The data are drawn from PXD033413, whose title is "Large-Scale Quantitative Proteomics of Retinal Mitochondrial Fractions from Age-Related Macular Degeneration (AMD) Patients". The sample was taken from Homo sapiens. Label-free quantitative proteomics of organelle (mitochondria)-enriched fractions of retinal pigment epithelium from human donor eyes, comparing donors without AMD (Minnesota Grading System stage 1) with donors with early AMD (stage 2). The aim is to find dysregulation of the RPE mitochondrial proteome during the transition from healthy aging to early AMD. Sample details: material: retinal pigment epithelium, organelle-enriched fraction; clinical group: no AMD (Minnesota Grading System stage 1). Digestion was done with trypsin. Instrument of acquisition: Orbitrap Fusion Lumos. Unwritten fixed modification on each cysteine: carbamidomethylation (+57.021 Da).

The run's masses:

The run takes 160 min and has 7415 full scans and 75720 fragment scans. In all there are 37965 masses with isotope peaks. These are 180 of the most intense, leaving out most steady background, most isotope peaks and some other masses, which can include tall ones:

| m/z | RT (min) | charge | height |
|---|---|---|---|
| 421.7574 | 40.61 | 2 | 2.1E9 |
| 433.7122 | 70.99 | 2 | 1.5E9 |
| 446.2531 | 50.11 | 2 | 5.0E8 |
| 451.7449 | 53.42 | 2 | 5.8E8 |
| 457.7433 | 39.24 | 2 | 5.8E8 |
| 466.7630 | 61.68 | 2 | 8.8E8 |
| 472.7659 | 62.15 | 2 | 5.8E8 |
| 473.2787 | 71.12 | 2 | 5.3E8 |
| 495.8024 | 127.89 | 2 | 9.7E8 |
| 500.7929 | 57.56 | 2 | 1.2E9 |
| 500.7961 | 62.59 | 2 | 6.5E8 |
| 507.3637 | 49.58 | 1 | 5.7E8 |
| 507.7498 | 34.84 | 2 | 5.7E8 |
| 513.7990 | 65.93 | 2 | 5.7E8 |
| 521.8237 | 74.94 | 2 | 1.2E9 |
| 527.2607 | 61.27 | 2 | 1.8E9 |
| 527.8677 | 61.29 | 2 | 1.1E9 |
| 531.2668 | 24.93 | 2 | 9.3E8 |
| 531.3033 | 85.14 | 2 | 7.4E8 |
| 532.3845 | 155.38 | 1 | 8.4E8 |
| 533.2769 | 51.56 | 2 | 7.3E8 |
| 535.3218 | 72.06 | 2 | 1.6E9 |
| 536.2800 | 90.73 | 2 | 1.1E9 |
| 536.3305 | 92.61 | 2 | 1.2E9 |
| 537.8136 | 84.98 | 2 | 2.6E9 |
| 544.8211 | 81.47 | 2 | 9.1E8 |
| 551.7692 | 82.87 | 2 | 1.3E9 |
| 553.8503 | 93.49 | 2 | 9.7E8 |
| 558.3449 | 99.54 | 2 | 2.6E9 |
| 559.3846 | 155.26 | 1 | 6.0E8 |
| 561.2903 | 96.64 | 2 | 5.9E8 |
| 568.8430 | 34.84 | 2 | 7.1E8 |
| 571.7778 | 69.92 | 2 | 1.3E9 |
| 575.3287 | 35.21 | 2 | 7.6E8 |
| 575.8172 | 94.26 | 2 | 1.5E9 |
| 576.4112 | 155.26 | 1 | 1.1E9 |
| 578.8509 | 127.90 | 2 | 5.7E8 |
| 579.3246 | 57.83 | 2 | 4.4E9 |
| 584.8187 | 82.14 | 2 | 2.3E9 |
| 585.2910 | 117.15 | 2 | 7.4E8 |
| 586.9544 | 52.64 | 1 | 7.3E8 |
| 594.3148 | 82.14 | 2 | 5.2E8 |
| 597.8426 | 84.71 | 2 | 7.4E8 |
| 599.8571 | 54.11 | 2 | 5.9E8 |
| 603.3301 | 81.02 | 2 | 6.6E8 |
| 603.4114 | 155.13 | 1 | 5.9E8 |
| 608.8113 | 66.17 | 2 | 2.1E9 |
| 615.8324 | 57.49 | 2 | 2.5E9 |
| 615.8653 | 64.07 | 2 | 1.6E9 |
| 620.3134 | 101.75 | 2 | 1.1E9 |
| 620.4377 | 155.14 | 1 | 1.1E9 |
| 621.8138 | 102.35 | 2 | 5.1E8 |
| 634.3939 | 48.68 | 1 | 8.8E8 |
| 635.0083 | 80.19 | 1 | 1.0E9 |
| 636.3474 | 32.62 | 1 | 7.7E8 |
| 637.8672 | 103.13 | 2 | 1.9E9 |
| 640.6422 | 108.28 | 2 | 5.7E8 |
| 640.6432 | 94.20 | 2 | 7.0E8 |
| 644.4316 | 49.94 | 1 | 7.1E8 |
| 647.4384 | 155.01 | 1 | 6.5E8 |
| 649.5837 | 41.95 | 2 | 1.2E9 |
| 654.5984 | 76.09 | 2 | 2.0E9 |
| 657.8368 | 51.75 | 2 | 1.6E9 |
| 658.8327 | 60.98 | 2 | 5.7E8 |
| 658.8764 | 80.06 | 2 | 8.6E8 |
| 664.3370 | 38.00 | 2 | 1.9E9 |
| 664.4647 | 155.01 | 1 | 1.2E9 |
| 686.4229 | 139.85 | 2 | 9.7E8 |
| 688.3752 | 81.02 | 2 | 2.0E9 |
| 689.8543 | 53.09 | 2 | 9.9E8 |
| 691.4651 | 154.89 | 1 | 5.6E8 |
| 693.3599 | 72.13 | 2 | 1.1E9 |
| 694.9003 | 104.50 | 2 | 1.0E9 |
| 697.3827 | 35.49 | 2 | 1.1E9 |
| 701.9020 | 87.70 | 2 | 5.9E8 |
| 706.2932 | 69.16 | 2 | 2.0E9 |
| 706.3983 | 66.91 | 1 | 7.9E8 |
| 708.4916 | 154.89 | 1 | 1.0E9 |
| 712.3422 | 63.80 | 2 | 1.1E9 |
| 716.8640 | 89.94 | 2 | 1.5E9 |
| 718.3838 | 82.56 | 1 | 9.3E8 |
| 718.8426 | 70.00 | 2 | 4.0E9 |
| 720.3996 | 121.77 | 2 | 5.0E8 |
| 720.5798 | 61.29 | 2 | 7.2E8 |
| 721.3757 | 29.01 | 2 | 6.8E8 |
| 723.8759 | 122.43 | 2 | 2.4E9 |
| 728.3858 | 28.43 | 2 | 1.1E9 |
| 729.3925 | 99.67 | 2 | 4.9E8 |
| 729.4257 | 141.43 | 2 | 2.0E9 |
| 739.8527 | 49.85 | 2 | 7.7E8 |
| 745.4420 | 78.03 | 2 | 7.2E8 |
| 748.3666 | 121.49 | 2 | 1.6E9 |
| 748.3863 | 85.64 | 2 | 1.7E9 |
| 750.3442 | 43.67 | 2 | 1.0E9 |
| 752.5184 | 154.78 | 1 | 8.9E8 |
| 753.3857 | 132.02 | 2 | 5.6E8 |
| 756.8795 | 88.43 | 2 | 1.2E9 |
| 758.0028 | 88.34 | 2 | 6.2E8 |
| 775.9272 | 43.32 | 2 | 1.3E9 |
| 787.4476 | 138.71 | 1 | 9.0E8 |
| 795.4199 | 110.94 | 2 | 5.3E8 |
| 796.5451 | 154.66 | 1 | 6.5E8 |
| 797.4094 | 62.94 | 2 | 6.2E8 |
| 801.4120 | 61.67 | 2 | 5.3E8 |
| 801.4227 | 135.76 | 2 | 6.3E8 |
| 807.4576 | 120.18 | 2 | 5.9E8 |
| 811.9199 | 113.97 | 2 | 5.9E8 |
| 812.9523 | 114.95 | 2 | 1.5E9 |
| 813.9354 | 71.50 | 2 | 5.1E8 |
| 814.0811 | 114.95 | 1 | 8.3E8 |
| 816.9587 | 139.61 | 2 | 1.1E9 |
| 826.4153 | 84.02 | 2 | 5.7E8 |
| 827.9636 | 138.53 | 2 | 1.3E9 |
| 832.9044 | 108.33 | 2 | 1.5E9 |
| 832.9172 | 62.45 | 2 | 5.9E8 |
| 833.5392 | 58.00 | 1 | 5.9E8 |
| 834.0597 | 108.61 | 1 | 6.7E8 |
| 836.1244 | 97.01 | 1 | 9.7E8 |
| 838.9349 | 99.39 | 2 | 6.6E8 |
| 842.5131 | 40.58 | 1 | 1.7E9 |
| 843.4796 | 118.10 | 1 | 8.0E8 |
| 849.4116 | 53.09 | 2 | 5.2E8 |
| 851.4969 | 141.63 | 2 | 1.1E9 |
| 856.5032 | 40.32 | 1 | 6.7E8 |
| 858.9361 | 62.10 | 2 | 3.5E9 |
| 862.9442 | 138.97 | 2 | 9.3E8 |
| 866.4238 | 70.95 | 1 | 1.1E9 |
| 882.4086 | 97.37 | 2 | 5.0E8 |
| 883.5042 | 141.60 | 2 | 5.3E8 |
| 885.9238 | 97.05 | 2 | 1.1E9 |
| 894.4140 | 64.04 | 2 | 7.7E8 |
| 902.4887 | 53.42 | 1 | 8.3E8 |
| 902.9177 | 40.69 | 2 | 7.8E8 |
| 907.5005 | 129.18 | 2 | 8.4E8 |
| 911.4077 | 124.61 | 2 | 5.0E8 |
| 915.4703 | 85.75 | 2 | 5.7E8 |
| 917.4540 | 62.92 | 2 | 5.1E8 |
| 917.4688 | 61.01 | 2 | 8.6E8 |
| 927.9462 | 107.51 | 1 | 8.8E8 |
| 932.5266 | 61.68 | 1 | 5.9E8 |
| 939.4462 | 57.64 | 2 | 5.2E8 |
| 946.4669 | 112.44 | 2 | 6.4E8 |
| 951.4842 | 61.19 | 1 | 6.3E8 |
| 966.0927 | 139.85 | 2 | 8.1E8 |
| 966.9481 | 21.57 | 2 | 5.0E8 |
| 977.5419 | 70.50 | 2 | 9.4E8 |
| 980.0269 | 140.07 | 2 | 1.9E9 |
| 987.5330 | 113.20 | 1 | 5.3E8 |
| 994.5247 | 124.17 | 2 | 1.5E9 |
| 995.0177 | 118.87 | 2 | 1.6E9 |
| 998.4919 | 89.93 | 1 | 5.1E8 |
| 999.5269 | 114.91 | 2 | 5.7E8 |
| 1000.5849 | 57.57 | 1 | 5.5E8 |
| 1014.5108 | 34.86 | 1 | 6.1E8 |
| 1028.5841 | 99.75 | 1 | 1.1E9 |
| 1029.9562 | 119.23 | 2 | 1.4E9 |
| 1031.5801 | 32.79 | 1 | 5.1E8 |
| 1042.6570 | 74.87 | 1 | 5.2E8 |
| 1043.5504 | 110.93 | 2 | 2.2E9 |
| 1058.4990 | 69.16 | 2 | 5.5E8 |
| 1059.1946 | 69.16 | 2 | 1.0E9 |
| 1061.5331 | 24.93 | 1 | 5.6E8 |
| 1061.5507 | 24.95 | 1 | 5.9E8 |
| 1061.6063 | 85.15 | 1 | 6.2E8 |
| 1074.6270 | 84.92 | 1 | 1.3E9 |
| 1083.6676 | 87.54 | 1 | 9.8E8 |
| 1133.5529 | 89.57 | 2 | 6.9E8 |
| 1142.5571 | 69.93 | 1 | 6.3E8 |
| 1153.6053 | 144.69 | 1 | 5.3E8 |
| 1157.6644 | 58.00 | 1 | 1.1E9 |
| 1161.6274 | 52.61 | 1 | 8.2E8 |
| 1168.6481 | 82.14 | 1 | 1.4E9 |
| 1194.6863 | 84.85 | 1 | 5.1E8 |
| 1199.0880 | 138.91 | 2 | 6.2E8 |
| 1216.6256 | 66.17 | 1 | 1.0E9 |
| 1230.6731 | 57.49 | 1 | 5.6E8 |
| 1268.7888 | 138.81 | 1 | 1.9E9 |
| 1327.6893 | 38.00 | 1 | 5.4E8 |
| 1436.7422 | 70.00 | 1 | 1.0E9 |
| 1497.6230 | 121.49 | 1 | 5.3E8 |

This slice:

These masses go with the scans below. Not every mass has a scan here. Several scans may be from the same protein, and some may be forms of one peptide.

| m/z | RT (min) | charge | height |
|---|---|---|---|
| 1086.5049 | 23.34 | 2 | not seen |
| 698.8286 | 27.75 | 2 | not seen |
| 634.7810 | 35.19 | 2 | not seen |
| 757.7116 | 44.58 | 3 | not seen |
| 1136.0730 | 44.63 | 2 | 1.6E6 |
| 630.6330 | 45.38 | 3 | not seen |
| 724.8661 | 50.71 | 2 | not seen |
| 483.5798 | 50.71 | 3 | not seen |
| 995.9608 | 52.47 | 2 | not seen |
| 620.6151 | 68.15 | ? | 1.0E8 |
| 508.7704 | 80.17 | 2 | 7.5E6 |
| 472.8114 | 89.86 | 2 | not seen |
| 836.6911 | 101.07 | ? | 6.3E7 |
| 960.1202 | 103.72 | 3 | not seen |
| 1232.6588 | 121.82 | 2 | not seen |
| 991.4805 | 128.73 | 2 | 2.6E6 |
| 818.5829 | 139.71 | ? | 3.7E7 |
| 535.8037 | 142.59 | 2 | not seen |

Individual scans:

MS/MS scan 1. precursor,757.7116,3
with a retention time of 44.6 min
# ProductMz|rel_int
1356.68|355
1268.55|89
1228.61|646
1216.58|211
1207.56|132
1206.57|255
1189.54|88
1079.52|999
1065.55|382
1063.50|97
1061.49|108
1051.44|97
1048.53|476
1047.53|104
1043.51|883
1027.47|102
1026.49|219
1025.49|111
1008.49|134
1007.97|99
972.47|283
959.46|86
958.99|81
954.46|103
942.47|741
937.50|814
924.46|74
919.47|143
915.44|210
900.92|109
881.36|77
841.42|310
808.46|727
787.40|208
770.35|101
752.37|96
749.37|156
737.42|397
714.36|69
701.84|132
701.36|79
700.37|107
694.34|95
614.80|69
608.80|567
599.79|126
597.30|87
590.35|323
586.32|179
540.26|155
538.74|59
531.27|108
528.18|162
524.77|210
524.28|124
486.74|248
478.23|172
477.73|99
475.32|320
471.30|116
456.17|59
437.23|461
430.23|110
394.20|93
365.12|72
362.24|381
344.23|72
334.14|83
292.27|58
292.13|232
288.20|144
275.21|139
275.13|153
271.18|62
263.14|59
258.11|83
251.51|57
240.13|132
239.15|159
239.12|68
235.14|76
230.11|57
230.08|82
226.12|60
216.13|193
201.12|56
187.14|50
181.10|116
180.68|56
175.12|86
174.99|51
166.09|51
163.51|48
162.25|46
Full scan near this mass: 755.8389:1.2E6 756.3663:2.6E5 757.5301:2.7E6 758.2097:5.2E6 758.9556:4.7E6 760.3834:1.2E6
Fragment matches: y2 +KK = 275.21 | y3 +S = 362.24 | y4 +I = 475.32 | y5 +D = 590.35 | y6 +F = 737.42 | y7 +A = 808.46 | y8 +E = 937.50 | y9 +Q = 1065.55 | y10 +Y = 1228.61 | y12 +GA = 1356.68 | y16(2+) = 900.92 | b5 = 586.32 | b6 +N = 700.37 | b7 +S = 787.40 | b7(2+) = 394.20 | b8 +Q = 915.44 | b9 +G = 972.47 | b9(2+) = 486.74 | b10 +A = 1043.51 | b11 +Y = 1206.57 | y3-H2O = 344.23 | y9-H2O = 1047.53 | y9-NH3 = 1048.53 | y9-H2O(2+) = 524.28 | y9-NH3(2+) = 524.77 | y19-NH3(2+) = 1063.50 | b2-H2O = 239.15 | b2-NH3 = 240.13 | b9-H2O = 954.46 | b9-H2O(2+) = 477.73 | b9-NH3(2+) = 478.23 | b10-NH3 = 1026.49 | b11-NH3 = 1189.54 | internal IS = 201.12 | internal SK = 216.13 | internal DN = 230.08 | internal YQ = 292.13 | internal AFD = 334.14
Possible identities: {"KQTIDNSQGAYQEAFDISKK": 0.99}
Protein: 14-3-3 protein theta (YWHAQ, P27348)

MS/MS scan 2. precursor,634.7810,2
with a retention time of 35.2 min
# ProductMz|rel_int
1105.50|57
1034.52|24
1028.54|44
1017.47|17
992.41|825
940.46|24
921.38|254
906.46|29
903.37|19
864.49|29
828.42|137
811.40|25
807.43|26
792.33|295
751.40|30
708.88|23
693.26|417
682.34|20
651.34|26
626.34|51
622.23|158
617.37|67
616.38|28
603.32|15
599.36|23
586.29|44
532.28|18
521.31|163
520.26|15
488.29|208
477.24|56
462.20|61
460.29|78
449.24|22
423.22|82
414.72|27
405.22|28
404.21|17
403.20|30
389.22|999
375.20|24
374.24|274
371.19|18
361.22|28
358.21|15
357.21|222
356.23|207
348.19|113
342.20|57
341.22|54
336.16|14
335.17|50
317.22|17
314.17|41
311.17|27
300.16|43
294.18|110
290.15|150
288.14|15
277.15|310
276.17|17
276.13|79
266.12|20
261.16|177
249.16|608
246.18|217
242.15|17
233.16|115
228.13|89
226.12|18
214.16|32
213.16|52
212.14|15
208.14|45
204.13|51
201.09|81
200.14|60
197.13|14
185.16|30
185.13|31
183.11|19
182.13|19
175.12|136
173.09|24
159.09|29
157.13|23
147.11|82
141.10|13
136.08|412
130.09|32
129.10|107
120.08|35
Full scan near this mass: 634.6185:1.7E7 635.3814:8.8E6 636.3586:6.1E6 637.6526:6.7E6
Fragment matches: y1 +R = 175.12 | y2 +D = 290.15 | y4 +GD = 462.20 | y5 +C = 622.23 | y6 +A = 693.26 | y7 +V = 792.33 | y8 +E = 921.38 | y9 +A = 992.41 | y10 +L = 1105.50 | b2 +YL = 277.15 | b3 +A = 348.19 | b4 +E = 477.24 | y8-H2O = 903.37 | a2 = 249.16 | a4 = 449.24 | internal LA-CO = 157.13 | internal AE-CO = 173.09 | internal LA = 185.13 | internal AE = 201.09 | internal LAE = 314.17 | internal AEVA = 371.19 | imm Y = 136.08
Possible identities: {"YLAEVACGDDR": 0.99}
Protein: 14-3-3 protein theta (YWHAQ, P27348)

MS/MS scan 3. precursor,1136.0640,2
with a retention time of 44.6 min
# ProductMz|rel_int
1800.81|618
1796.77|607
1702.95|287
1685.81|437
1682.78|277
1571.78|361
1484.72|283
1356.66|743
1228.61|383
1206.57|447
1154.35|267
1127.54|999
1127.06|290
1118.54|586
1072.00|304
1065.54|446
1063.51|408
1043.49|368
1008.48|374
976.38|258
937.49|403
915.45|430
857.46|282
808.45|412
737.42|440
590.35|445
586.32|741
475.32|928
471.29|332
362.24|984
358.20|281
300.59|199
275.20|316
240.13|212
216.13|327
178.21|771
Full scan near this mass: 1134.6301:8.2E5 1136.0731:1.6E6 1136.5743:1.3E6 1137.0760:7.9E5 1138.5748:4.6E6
The same neutral mass as scan 1, at another charge and at about the same time. The peaks in common include that scan's y4, y5, y6, y7, y8, y9, y10 and y12.
Fragment matches: y2 +KK = 275.20 | y3 +S = 362.24 | y4 +I = 475.32 | y5 +D = 590.35 | y6 +F = 737.42 | y7 +A = 808.45 | y8 +E = 937.49 | y9 +Q = 1065.54 | y10 +Y = 1228.61 | y12 +GA = 1356.66 | y13 +Q = 1484.72 | y14 +S = 1571.78 | y15 +N = 1685.81 | y16 +D = 1800.81 | y19(2+) +QTI = 1072.00 | b3 +KQT = 358.20 | b4 +I = 471.29 | b5 +D = 586.32 | b8 +NSQ = 915.45 | b10 +GA = 1043.49 | b11 +Y = 1206.57 | b16 = 1796.77 | y19-NH3(2+) = 1063.51 | b2-NH3 = 240.13 | prec-H2O(2+) = 1127.06 | prec-NH3(2+) = 1127.54 | internal SK = 216.13
Possible identities: {"KQTIDNSQGAYQEAFDISKK": 0.99}
Protein: 14-3-3 protein theta (YWHAQ, P27348)

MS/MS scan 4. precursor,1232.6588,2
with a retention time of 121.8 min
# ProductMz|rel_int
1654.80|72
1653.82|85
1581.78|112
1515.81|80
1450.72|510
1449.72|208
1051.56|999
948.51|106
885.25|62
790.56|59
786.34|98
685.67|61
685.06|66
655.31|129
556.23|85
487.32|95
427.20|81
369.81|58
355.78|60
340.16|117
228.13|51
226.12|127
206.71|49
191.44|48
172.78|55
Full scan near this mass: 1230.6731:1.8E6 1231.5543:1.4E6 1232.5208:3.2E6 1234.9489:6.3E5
Fragment matches: y4 = 487.32 | y13 = 1515.81 | b9 = 948.51
Possible identities: {"LGDIVEIAHPNDEYSPLLLQVK via the M+1 peak": 0.60}
Protein: GATOR1 complex protein DEPDC5 (DEPDC5, O75140), if the peptide is right

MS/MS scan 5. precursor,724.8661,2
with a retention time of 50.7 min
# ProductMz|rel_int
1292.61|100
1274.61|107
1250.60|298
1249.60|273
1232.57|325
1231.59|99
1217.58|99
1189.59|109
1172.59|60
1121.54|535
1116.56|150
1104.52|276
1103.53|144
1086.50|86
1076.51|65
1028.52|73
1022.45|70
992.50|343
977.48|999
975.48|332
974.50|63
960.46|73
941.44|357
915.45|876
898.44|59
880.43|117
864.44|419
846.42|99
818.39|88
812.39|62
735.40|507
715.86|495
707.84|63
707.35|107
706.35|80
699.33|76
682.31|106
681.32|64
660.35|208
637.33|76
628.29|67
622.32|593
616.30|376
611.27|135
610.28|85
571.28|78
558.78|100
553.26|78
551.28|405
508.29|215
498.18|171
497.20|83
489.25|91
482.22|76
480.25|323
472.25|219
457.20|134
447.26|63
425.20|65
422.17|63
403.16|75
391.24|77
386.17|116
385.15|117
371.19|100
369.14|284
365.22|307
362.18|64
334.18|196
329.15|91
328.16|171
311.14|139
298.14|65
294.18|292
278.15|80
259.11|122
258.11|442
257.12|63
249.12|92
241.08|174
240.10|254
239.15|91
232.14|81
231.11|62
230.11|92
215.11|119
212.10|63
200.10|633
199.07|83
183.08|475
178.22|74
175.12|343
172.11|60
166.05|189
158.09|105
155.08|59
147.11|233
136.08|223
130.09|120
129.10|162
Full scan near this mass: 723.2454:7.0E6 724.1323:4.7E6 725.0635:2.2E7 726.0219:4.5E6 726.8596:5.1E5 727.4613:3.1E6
Fragment matches: y1 +R = 175.12 | y2 +G = 232.14 | y4 +YI = 508.29 | y5 +E = 637.33 | y7 +GW = 880.43 | y8 +P = 977.48 | y8(2+) = 489.25 | y11(2+) +SVR = 660.35 | b4 = 472.25 | b7 +PGW = 812.39 | b8 +E = 941.44 | b9 +Y = 1104.52 | b10 +I = 1217.58 | b11 +G = 1274.61 | y1-NH3 = 158.09 | y2-NH3 = 215.11 | y8-NH3 = 960.46 | y8-H2O(2+) = 480.25 | y9-NH3 = 1116.56 | y9-NH3(2+) = 558.78 | b2-H2O = 199.07 | b3-H2O = 298.14 | b9-H2O = 1086.50 | a10 = 1189.59 | prec-H2O(2+) = 715.86 | internal YIG = 334.18 | imm Y = 136.08
Possible identities: {"ESVRPGWEYIGR": 0.99}
Protein: Protein-cysteine N-palmitoyltransferase HHAT-like protein (HHATL, Q9HCP6)
Another precursor seems to contribute: AQQEQELAADAFK, charge 2, m/z 724.85; its peaks: y1 = 147.11 | b2 = 200.10 | y2 = 294.18 | b3 = 328.16 | y3 = 365.22 | b4 = 457.20 | y5 = 551.28 | y6 = 622.32 | y7 = 735.40 | y8 = 864.44 | y9 = 992.50 | y10 = 1121.54 | y11 = 1249.60

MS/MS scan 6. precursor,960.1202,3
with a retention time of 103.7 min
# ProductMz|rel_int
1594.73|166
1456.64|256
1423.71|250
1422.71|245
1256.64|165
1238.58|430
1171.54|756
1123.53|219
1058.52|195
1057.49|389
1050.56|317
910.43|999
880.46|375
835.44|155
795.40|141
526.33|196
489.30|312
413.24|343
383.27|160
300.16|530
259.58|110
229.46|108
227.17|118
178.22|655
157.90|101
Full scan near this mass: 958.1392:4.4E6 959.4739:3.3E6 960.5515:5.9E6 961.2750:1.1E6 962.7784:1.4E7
Fragment matches: y4 = 489.30 | y7 +SMQ = 835.44 | y10 +SSN = 1123.53 | y11 +D = 1238.58 | y13 +AL = 1422.71 | y15 +GD = 1594.73 | b3 +RLL = 383.27 | b7 = 795.40 | b8 +D = 910.43 | b9 +F = 1057.49 | b10 +N = 1171.54 | b13 +LGD = 1456.64 | internal LL = 227.17 | internal DAL = 300.16 | y13 13C = 1423.71
Possible identities: {"RLLED(-h2o)GEDFNLGDALDSSNSMQTIQK": 0.25, "RLLE(-h2o)DGEDFNLGDALDSSNSMQTIQK": 0.05, "RLLEDGE(-h2o)DFNLGDALDSSNSMQTIQK": 0.05}
Protein: Keratin, type I cytoskeletal 18 (KRT18, P05783) (or a close relative), if the peptide is right

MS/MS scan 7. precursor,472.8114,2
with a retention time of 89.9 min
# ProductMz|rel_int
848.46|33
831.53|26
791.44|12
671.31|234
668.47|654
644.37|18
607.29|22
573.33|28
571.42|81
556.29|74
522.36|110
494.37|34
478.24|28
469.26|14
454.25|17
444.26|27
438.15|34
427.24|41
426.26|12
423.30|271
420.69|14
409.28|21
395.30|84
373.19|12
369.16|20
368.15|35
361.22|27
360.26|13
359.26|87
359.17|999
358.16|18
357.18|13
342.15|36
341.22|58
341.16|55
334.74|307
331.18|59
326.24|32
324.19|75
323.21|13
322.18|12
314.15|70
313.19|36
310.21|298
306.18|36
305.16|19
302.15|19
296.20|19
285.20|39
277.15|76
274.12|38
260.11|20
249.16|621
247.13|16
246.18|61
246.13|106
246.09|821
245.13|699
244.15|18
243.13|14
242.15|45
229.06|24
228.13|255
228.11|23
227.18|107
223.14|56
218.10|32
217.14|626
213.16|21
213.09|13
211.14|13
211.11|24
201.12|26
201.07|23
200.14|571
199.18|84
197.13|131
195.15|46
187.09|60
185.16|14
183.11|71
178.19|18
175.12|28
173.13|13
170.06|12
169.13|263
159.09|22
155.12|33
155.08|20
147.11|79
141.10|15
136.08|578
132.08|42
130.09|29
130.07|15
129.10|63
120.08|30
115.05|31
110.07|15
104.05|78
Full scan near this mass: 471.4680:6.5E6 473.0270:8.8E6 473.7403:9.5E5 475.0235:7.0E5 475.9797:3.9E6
Fragment matches: y1 +K = 147.11 | y2 +V = 246.18 | y3 +L = 359.26 | y5 +VL = 571.42 | y6 +P = 668.47 | y6(2+) = 334.74 | y7 +Y = 831.53 | b2 +LY = 277.15 | y1-H2O = 129.10 | y1-NH3 = 130.09 | a2 = 249.16 | internal PVL = 310.21 | internal VLL = 326.24 | internal PVLL = 423.30 | internal PVLLV = 522.36 | imm Y = 136.08
Possible identities: {"LYPVLLVK": 0.98}
Protein: Large ribosomal subunit protein mL55 (MRPL55, Q7Z7F7)

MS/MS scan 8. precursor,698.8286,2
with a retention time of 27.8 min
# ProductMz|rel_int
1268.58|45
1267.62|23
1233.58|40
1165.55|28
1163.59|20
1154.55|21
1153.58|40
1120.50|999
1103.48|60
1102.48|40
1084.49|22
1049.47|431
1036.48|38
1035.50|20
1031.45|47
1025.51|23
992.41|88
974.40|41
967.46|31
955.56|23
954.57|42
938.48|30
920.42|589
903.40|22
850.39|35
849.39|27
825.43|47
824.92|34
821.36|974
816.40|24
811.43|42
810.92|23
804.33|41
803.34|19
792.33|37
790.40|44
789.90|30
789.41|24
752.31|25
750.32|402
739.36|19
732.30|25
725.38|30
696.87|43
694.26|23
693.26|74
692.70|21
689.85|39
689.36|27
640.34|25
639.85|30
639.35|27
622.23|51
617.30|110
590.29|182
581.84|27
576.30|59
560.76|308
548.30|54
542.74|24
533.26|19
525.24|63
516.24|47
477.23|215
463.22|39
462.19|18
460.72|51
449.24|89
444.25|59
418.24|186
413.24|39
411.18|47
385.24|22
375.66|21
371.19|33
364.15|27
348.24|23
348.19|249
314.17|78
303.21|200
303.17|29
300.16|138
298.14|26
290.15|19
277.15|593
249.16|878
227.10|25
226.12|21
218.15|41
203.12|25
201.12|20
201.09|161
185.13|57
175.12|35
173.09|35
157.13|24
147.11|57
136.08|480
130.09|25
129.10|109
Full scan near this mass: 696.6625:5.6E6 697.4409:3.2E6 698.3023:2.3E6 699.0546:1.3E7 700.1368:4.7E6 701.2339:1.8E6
Against scan 2, this peptide measures about 128.10 Da heavier. The peaks in common include that scan's b2, b3 and b4. Shifted by that mass: scan 2's y1 to 303.21 (y2 here), y2 to 418.24 (y3 here), y4 to 590.29 (y5 here), y5 to 750.32 (y6 here), y6 to 821.36 (y7 here).
Fragment matches: y1 +K = 147.11 | y2 +R = 303.21 | y3 +D = 418.24 | y5 +GD = 590.29 | y6 +C = 750.32 | y6(2+) = 375.66 | y7 +A = 821.36 | y7(2+) = 411.18 | y8 +V = 920.42 | y8(2+) = 460.72 | y9 +E = 1049.47 | y9(2+) = 525.24 | y10 +A = 1120.50 | y10(2+) = 560.76 | y11 +L = 1233.58 | y11(2+) = 617.30 | b2 +YL = 277.15 | b3 +A = 348.19 | b4 +E = 477.23 | b5 +V = 576.30 | y1-H2O = 129.10 | y1-NH3 = 130.09 | y6-H2O = 732.30 | y7-H2O = 803.34 | y7-NH3 = 804.33 | y8-NH3 = 903.40 | y9-H2O = 1031.45 | y10-H2O = 1102.48 | y10-NH3 = 1103.48 | a2 = 249.16 | a4 = 449.24 | a5 = 548.30 | internal LA-CO = 157.13 | internal AE-CO = 173.09 | internal LA = 185.13 | internal AE = 201.09 | internal AEV = 300.16 | internal LAE = 314.17 | internal AEVA = 371.19 | internal LAEV = 413.24 | imm Y = 136.08
Possible identities: {"YLAEVACGDDRK": 0.99}
Protein: 14-3-3 protein theta (YWHAQ, P27348)

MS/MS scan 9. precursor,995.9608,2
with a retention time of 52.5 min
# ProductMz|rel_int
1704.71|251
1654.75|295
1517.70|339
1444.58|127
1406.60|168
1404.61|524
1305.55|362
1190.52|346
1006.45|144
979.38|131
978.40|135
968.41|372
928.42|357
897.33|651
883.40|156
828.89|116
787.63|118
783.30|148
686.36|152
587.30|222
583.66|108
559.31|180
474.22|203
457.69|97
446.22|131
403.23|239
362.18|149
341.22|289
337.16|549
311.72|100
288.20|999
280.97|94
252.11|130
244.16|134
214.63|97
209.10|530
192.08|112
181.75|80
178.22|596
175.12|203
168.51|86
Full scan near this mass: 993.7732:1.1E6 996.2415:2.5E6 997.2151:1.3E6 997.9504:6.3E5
Fragment matches: y1 +R = 175.12 | y2 +I = 288.20 | y3 +D = 403.23 | y7 = 928.42 | y9 +FD = 1190.52 | y10 +D = 1305.55 | y11 +V = 1404.61 | y12 +L = 1517.70 | y13 +H = 1654.75 | b2 +AH = 209.10 | b3 +Q = 337.16 | b4 +H = 474.22 | b5 +L = 587.30 | b6 +V = 686.36 | y14-NH3(2+) = 883.40 | a4 = 446.22 | a5 = 559.31
Possible identities: {"AHQHLVDFDCHLDDIR": 0.99}
Protein: ER membrane protein complex subunit 9 (EMC9, Q9Y3B6)

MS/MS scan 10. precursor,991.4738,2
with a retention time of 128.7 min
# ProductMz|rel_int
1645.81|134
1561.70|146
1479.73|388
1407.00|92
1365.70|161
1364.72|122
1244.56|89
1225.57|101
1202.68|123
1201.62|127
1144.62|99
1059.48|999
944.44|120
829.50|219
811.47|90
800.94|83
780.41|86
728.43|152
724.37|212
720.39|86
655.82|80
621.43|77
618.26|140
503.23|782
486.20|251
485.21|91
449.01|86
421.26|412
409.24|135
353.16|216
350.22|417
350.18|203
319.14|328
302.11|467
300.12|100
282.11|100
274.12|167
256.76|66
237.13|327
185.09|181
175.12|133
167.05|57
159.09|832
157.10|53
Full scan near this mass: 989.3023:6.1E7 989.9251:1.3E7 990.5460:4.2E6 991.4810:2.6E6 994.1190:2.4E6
Fragment matches: y2 +WN = 319.14 | y4 +PS = 503.23 | y5 +D = 618.26 | y13 = 1561.70 | b2 +VH = 237.13 | b3 +L = 350.22 | b4 +A = 421.26 | b8 = 829.50 | b10 +WE = 1144.62 | b11 +G = 1201.62 | b12 +Y = 1364.72 | b13 +D = 1479.73 | y2-NH3 = 302.11 | y4-H2O = 485.21 | y4-NH3 = 486.20 | b15-H2O = 1645.81 | internal PS-CO = 157.10 | internal PS = 185.09 | internal SW = 274.12 | internal DPS-H2O = 282.11 | internal DPS = 300.12 | internal PPLT = 409.24 | internal PPLTWE = 724.37 | imm W = 159.09
Possible identities: {"VHLAPPLTWEGYDPSWN": 0.99}
Protein: Alpha-1,3-mannosyl-glycoprotein 2-beta-N-acetylglucosaminyltransferase (MGAT1, P26572)

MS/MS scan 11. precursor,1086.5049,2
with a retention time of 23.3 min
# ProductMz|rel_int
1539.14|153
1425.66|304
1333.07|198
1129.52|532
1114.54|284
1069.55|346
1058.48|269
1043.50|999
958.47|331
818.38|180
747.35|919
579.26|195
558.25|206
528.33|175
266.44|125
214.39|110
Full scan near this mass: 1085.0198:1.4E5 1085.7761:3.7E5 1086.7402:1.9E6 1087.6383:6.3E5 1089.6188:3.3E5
Fragment matches: y5 = 579.26 | y7 +PA = 747.35 | y10 +PQA = 1043.50 | y11 +A = 1114.54 | b6 = 558.25 | b11 = 1058.48 | b12 +A = 1129.52 | b15 +PQA = 1425.66
Possible identities: {"KGEGDAATEQAAPQAPASSEEK": 0.90}
Protein: Neuromodulin (GAP43, P17677)

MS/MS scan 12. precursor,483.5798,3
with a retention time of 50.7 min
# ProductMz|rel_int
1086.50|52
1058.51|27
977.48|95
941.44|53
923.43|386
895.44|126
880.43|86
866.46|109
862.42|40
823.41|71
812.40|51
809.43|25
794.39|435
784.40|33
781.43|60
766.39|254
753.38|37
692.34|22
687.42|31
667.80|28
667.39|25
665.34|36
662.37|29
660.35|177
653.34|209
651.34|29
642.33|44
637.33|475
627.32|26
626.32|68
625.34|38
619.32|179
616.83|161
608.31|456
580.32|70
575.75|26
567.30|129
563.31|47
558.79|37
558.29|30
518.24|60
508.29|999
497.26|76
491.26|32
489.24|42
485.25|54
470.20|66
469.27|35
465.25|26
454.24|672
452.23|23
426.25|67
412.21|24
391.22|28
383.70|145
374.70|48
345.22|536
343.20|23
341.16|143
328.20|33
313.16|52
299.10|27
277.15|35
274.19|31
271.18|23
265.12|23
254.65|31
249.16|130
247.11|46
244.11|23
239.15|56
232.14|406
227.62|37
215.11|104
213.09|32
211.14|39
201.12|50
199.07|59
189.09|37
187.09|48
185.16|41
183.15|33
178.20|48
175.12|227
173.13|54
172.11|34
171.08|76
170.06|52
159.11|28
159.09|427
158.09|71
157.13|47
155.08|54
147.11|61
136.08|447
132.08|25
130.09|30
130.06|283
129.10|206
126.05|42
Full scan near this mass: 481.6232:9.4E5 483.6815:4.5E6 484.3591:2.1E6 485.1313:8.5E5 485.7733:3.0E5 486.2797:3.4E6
Same neutral mass as scan 5, in a different charge state and at about the same time. Recurring here: that scan's y1, y2, y4, y5, y7, y8, y8(2+) and y11(2+).
Fragment matches: y1 +R = 175.12 | y2 +G = 232.14 | y3 +I = 345.22 | y4 +Y = 508.29 | y4(2+) = 254.65 | y5 +E = 637.33 | y6 +W = 823.41 | y6(2+) = 412.21 | y7 +G = 880.43 | y8 +P = 977.48 | y8(2+) = 489.24 | y9(2+) +R = 567.30 | y10(2+) +V = 616.83 | y11(2+) +S = 660.35 | b6 = 626.32 | b7 +W = 812.40 | b8 +E = 941.44 | y1-NH3 = 158.09 | y2-NH3 = 215.11 | y3-NH3 = 328.20 | y4-NH3 = 491.26 | y5-H2O = 619.32 | y7-H2O = 862.42 | y9-H2O(2+) = 558.29 | y9-NH3(2+) = 558.79 | y11-H2O(2+) = 651.34 | b2-H2O = 199.07 | b4-H2O = 454.24 | b4-H2O(2+) = 227.62 | b6-H2O = 608.31 | b7-H2O = 794.39 | b8-H2O = 923.43 | b9-H2O = 1086.50 | a2 = 189.09 | internal PG = 155.08 | internal GW = 244.11 | internal YI-CO = 249.16 | internal YI = 277.15 | internal PGW = 341.16 | internal PGWE = 470.20 | internal RPGW = 497.26 | imm Y = 136.08 | imm W = 159.09
Possible identities: {"ESVRPGWEYIGR": 0.99}
Protein: Protein-cysteine N-palmitoyltransferase HHAT-like protein (HHATL, Q9HCP6)

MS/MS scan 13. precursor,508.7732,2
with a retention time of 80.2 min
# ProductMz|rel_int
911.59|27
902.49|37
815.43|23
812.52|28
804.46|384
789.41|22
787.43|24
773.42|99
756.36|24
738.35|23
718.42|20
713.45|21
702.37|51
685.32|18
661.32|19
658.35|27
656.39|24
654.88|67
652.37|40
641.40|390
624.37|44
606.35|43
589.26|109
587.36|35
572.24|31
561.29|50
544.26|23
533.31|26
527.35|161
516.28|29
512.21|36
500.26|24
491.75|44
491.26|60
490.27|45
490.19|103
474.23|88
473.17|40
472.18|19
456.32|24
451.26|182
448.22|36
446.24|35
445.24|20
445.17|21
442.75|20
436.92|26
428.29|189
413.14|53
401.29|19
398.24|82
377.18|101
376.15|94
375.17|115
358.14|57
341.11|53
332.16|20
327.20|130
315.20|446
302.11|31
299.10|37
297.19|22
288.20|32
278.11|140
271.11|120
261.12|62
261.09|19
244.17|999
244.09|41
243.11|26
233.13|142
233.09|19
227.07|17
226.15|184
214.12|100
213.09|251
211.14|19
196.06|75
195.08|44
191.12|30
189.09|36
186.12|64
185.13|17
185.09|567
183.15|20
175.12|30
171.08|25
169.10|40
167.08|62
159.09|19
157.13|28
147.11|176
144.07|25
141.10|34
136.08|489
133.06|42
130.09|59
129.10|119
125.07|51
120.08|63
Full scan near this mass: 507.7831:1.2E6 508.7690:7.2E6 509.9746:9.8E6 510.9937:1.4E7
Fragment matches: y1 +K = 147.11 | y2 +P = 244.17 | y3 +A = 315.20 | y4 +L = 428.29 | y5 +V = 527.35 | y6 +N = 641.40 | y7 +Y = 804.46 | y8(2+) +P = 451.26 | b2 +DP = 213.09 | b3 +Y = 376.15 | b4 +N = 490.19 | b5 +V = 589.26 | y1-H2O = 129.10 | y1-NH3 = 130.09 | y2-H2O = 226.15 | y3-H2O = 297.19 | y6-NH3 = 624.37 | y7-NH3 = 787.43 | y8-NH3(2+) = 442.75 | b2-H2O = 195.08 | b3-H2O = 358.14 | b4-H2O = 472.18 | b4-NH3 = 473.17 | b5-NH3 = 572.24 | b6-NH3 = 685.32 | b7-NH3 = 756.36 | a2 = 185.09 | prec-NH3(2+) = 500.26 | internal AP-CO = 141.10 | internal LA-CO = 157.13 | internal AP = 169.10 | internal LA = 185.13 | internal NV-CO = 186.12 | internal NV = 214.12 | internal PY-CO = 233.13 | internal PY = 261.12 | internal YN = 278.11 | internal NVL = 327.20 | internal PYN = 375.17 | internal YNV = 377.18 | internal NVLA = 398.24 | internal PYNV = 474.23 | internal YNVL = 490.27 | internal PYNVLA = 658.35 | imm Y = 136.08
Possible identities: {"DPYNVLAPK": 0.99}
Protein: Cytochrome c oxidase subunit 5B, mitochondrial (COX5B, P10606)

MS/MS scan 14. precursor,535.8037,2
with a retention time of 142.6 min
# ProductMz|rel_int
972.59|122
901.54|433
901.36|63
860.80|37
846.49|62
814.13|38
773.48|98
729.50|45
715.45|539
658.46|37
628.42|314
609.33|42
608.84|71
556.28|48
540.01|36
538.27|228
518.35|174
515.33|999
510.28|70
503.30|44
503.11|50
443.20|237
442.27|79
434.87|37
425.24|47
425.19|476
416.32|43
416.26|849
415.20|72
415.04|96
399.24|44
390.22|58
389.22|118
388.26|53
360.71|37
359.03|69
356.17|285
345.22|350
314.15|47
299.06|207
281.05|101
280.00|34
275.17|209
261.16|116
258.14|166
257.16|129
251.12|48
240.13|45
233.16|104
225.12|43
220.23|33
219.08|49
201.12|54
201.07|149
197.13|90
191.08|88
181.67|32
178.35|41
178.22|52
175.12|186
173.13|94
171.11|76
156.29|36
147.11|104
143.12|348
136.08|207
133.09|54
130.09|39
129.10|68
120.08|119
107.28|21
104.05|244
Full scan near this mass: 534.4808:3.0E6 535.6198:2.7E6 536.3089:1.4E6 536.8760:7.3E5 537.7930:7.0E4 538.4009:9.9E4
Fragment matches: y1 +R = 175.12 | y3 +GL = 345.22 | y4 +A = 416.26 | y5 +V = 515.33 | y6 +L = 628.42 | y7 +S = 715.45 | y8 +M = 846.49 | b2 +(pyro)-QL = 225.12 | b3 +M = 356.17 | b4 +S = 443.20 | b5 +L = 556.28 | y4-NH3 = 399.24 | b4-H2O = 425.19 | b5-H2O = 538.27 | a2 = 197.13 | a4 = 415.20 | internal VA-CO = 143.12 | internal VA = 171.11 | internal SL-CO = 173.13 | internal MS-CO = 191.08 | internal MS-H2O = 201.07 | internal SL = 201.12 | internal MS = 219.08 | imm M = 104.05
Possible identities: {"(pyro)-QLMSLVAGLR": 0.99}
Protein: Peroxisomal ATPase PEX1 (PEX1, O43933)

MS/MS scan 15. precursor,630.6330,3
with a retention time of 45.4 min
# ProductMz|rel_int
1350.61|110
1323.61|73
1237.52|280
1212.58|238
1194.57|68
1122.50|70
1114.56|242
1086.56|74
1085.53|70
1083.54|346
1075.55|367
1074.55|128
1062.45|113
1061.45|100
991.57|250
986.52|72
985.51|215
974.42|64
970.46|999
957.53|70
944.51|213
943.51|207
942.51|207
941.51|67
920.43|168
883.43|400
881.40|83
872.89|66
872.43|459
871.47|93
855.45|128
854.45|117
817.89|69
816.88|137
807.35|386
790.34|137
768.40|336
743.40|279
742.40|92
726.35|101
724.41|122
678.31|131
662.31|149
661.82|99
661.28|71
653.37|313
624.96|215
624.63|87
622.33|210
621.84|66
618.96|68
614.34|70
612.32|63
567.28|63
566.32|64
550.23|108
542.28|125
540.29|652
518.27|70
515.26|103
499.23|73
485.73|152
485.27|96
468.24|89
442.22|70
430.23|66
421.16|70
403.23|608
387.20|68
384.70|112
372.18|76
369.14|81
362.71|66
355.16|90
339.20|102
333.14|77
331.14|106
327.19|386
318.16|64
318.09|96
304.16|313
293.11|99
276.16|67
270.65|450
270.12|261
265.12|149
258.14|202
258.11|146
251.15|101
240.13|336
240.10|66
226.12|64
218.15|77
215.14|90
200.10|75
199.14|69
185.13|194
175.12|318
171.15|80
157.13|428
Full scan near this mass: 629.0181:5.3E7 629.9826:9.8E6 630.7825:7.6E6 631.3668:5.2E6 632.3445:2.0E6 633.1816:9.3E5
Fragment matches: y1 +R = 175.12 | y2 +E = 304.16 | y3 +V = 403.23 | y4 +H = 540.29 | y4(2+) = 270.65 | y5 +L = 653.37 | y5(2+) = 327.19 | y6 +D = 768.40 | y6(2+) = 384.70 | y7 +D = 883.43 | y7(2+) = 442.22 | y8 +S = 970.46 | y8(2+) = 485.73 | y9 +L = 1083.54 | y9(2+) = 542.28 | y10 +E = 1212.58 | y13(2+) +YEQ = 816.88 | y14(2+) +E = 881.40 | b2 +KE = 258.14 | b5 +YEQ = 678.31 | b6 +E = 807.35 | b7 +L = 920.43 | b9 +SD = 1122.50 | b10 +D = 1237.52 | b11 +L = 1350.61 | y10-H2O = 1194.57 | y11-NH3 = 1323.61 | y11-H2O(2+) = 661.82 | y11-NH3(2+) = 662.31 | y14-NH3(2+) = 872.89 | b2-H2O = 240.13 | b5-NH3 = 661.28 | b5-NH3(2+) = 331.14 | prec-H2O(3+) = 624.63 | prec-NH3(3+) = 624.96 | internal EQ-H2O = 240.10 | internal LH = 251.15 | internal EQ = 258.11 | internal EY-CO = 265.12 | internal EY = 293.11 | internal SDD = 318.09
Possible identities: {"KEYEQELSDDLHVER": 0.99}
Protein: Large ribosomal subunit protein mL55 (MRPL55, Q7Z7F7)

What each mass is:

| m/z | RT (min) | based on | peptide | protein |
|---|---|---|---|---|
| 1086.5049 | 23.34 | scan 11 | KGEGDAATEQAAPQAPASSEEK | GAP43 |
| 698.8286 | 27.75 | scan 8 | YLAEVACGDDRK | YWHAQ |
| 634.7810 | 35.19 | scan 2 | YLAEVACGDDR | YWHAQ |
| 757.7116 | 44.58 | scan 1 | KQTIDNSQGAYQEAFDISKK | YWHAQ |
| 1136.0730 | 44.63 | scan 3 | KQTIDNSQGAYQEAFDISKK | YWHAQ |
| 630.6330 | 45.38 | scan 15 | KEYEQELSDDLHVER | MRPL55 |
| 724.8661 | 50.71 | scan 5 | ESVRPGWEYIGR | HHATL |
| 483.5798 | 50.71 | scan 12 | ESVRPGWEYIGR | HHATL |
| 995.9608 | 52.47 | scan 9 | AHQHLVDFDCHLDDIR | EMC9 |
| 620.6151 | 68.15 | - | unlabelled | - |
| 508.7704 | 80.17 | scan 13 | DPYNVLAPK | COX5B |
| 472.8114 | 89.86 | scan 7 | LYPVLLVK | MRPL55 |
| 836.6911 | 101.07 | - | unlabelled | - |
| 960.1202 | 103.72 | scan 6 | RLLED(-h2o)GEDFNLGDALDSSNSMQTIQK (only a guess) | KRT18 (or a close relative), if the peptide is right |
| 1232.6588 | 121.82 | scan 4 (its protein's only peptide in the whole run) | LGDIVEIAHPNDEYSPLLLQVK via the M+1 peak (uncertain) | DEPDC5, if the peptide is right (rests on one peptide) |
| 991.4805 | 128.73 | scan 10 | VHLAPPLTWEGYDPSWN | MGAT1 |
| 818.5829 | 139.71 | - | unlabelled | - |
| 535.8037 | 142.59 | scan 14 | (pyro)-QLMSLVAGLR | PEX1 |

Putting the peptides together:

- Scans 1, 2, 3 and 8: 3 peptides of 14-3-3 protein theta (YWHAQ, P27348). These scans cover residues 128-158 of its 245 residues.
- Scans 7 and 15: 2 peptides of Large ribosomal subunit protein mL55 (MRPL55, Q7Z7F7). These scans cover residues 51-58 and 104-118 of its 128 residues.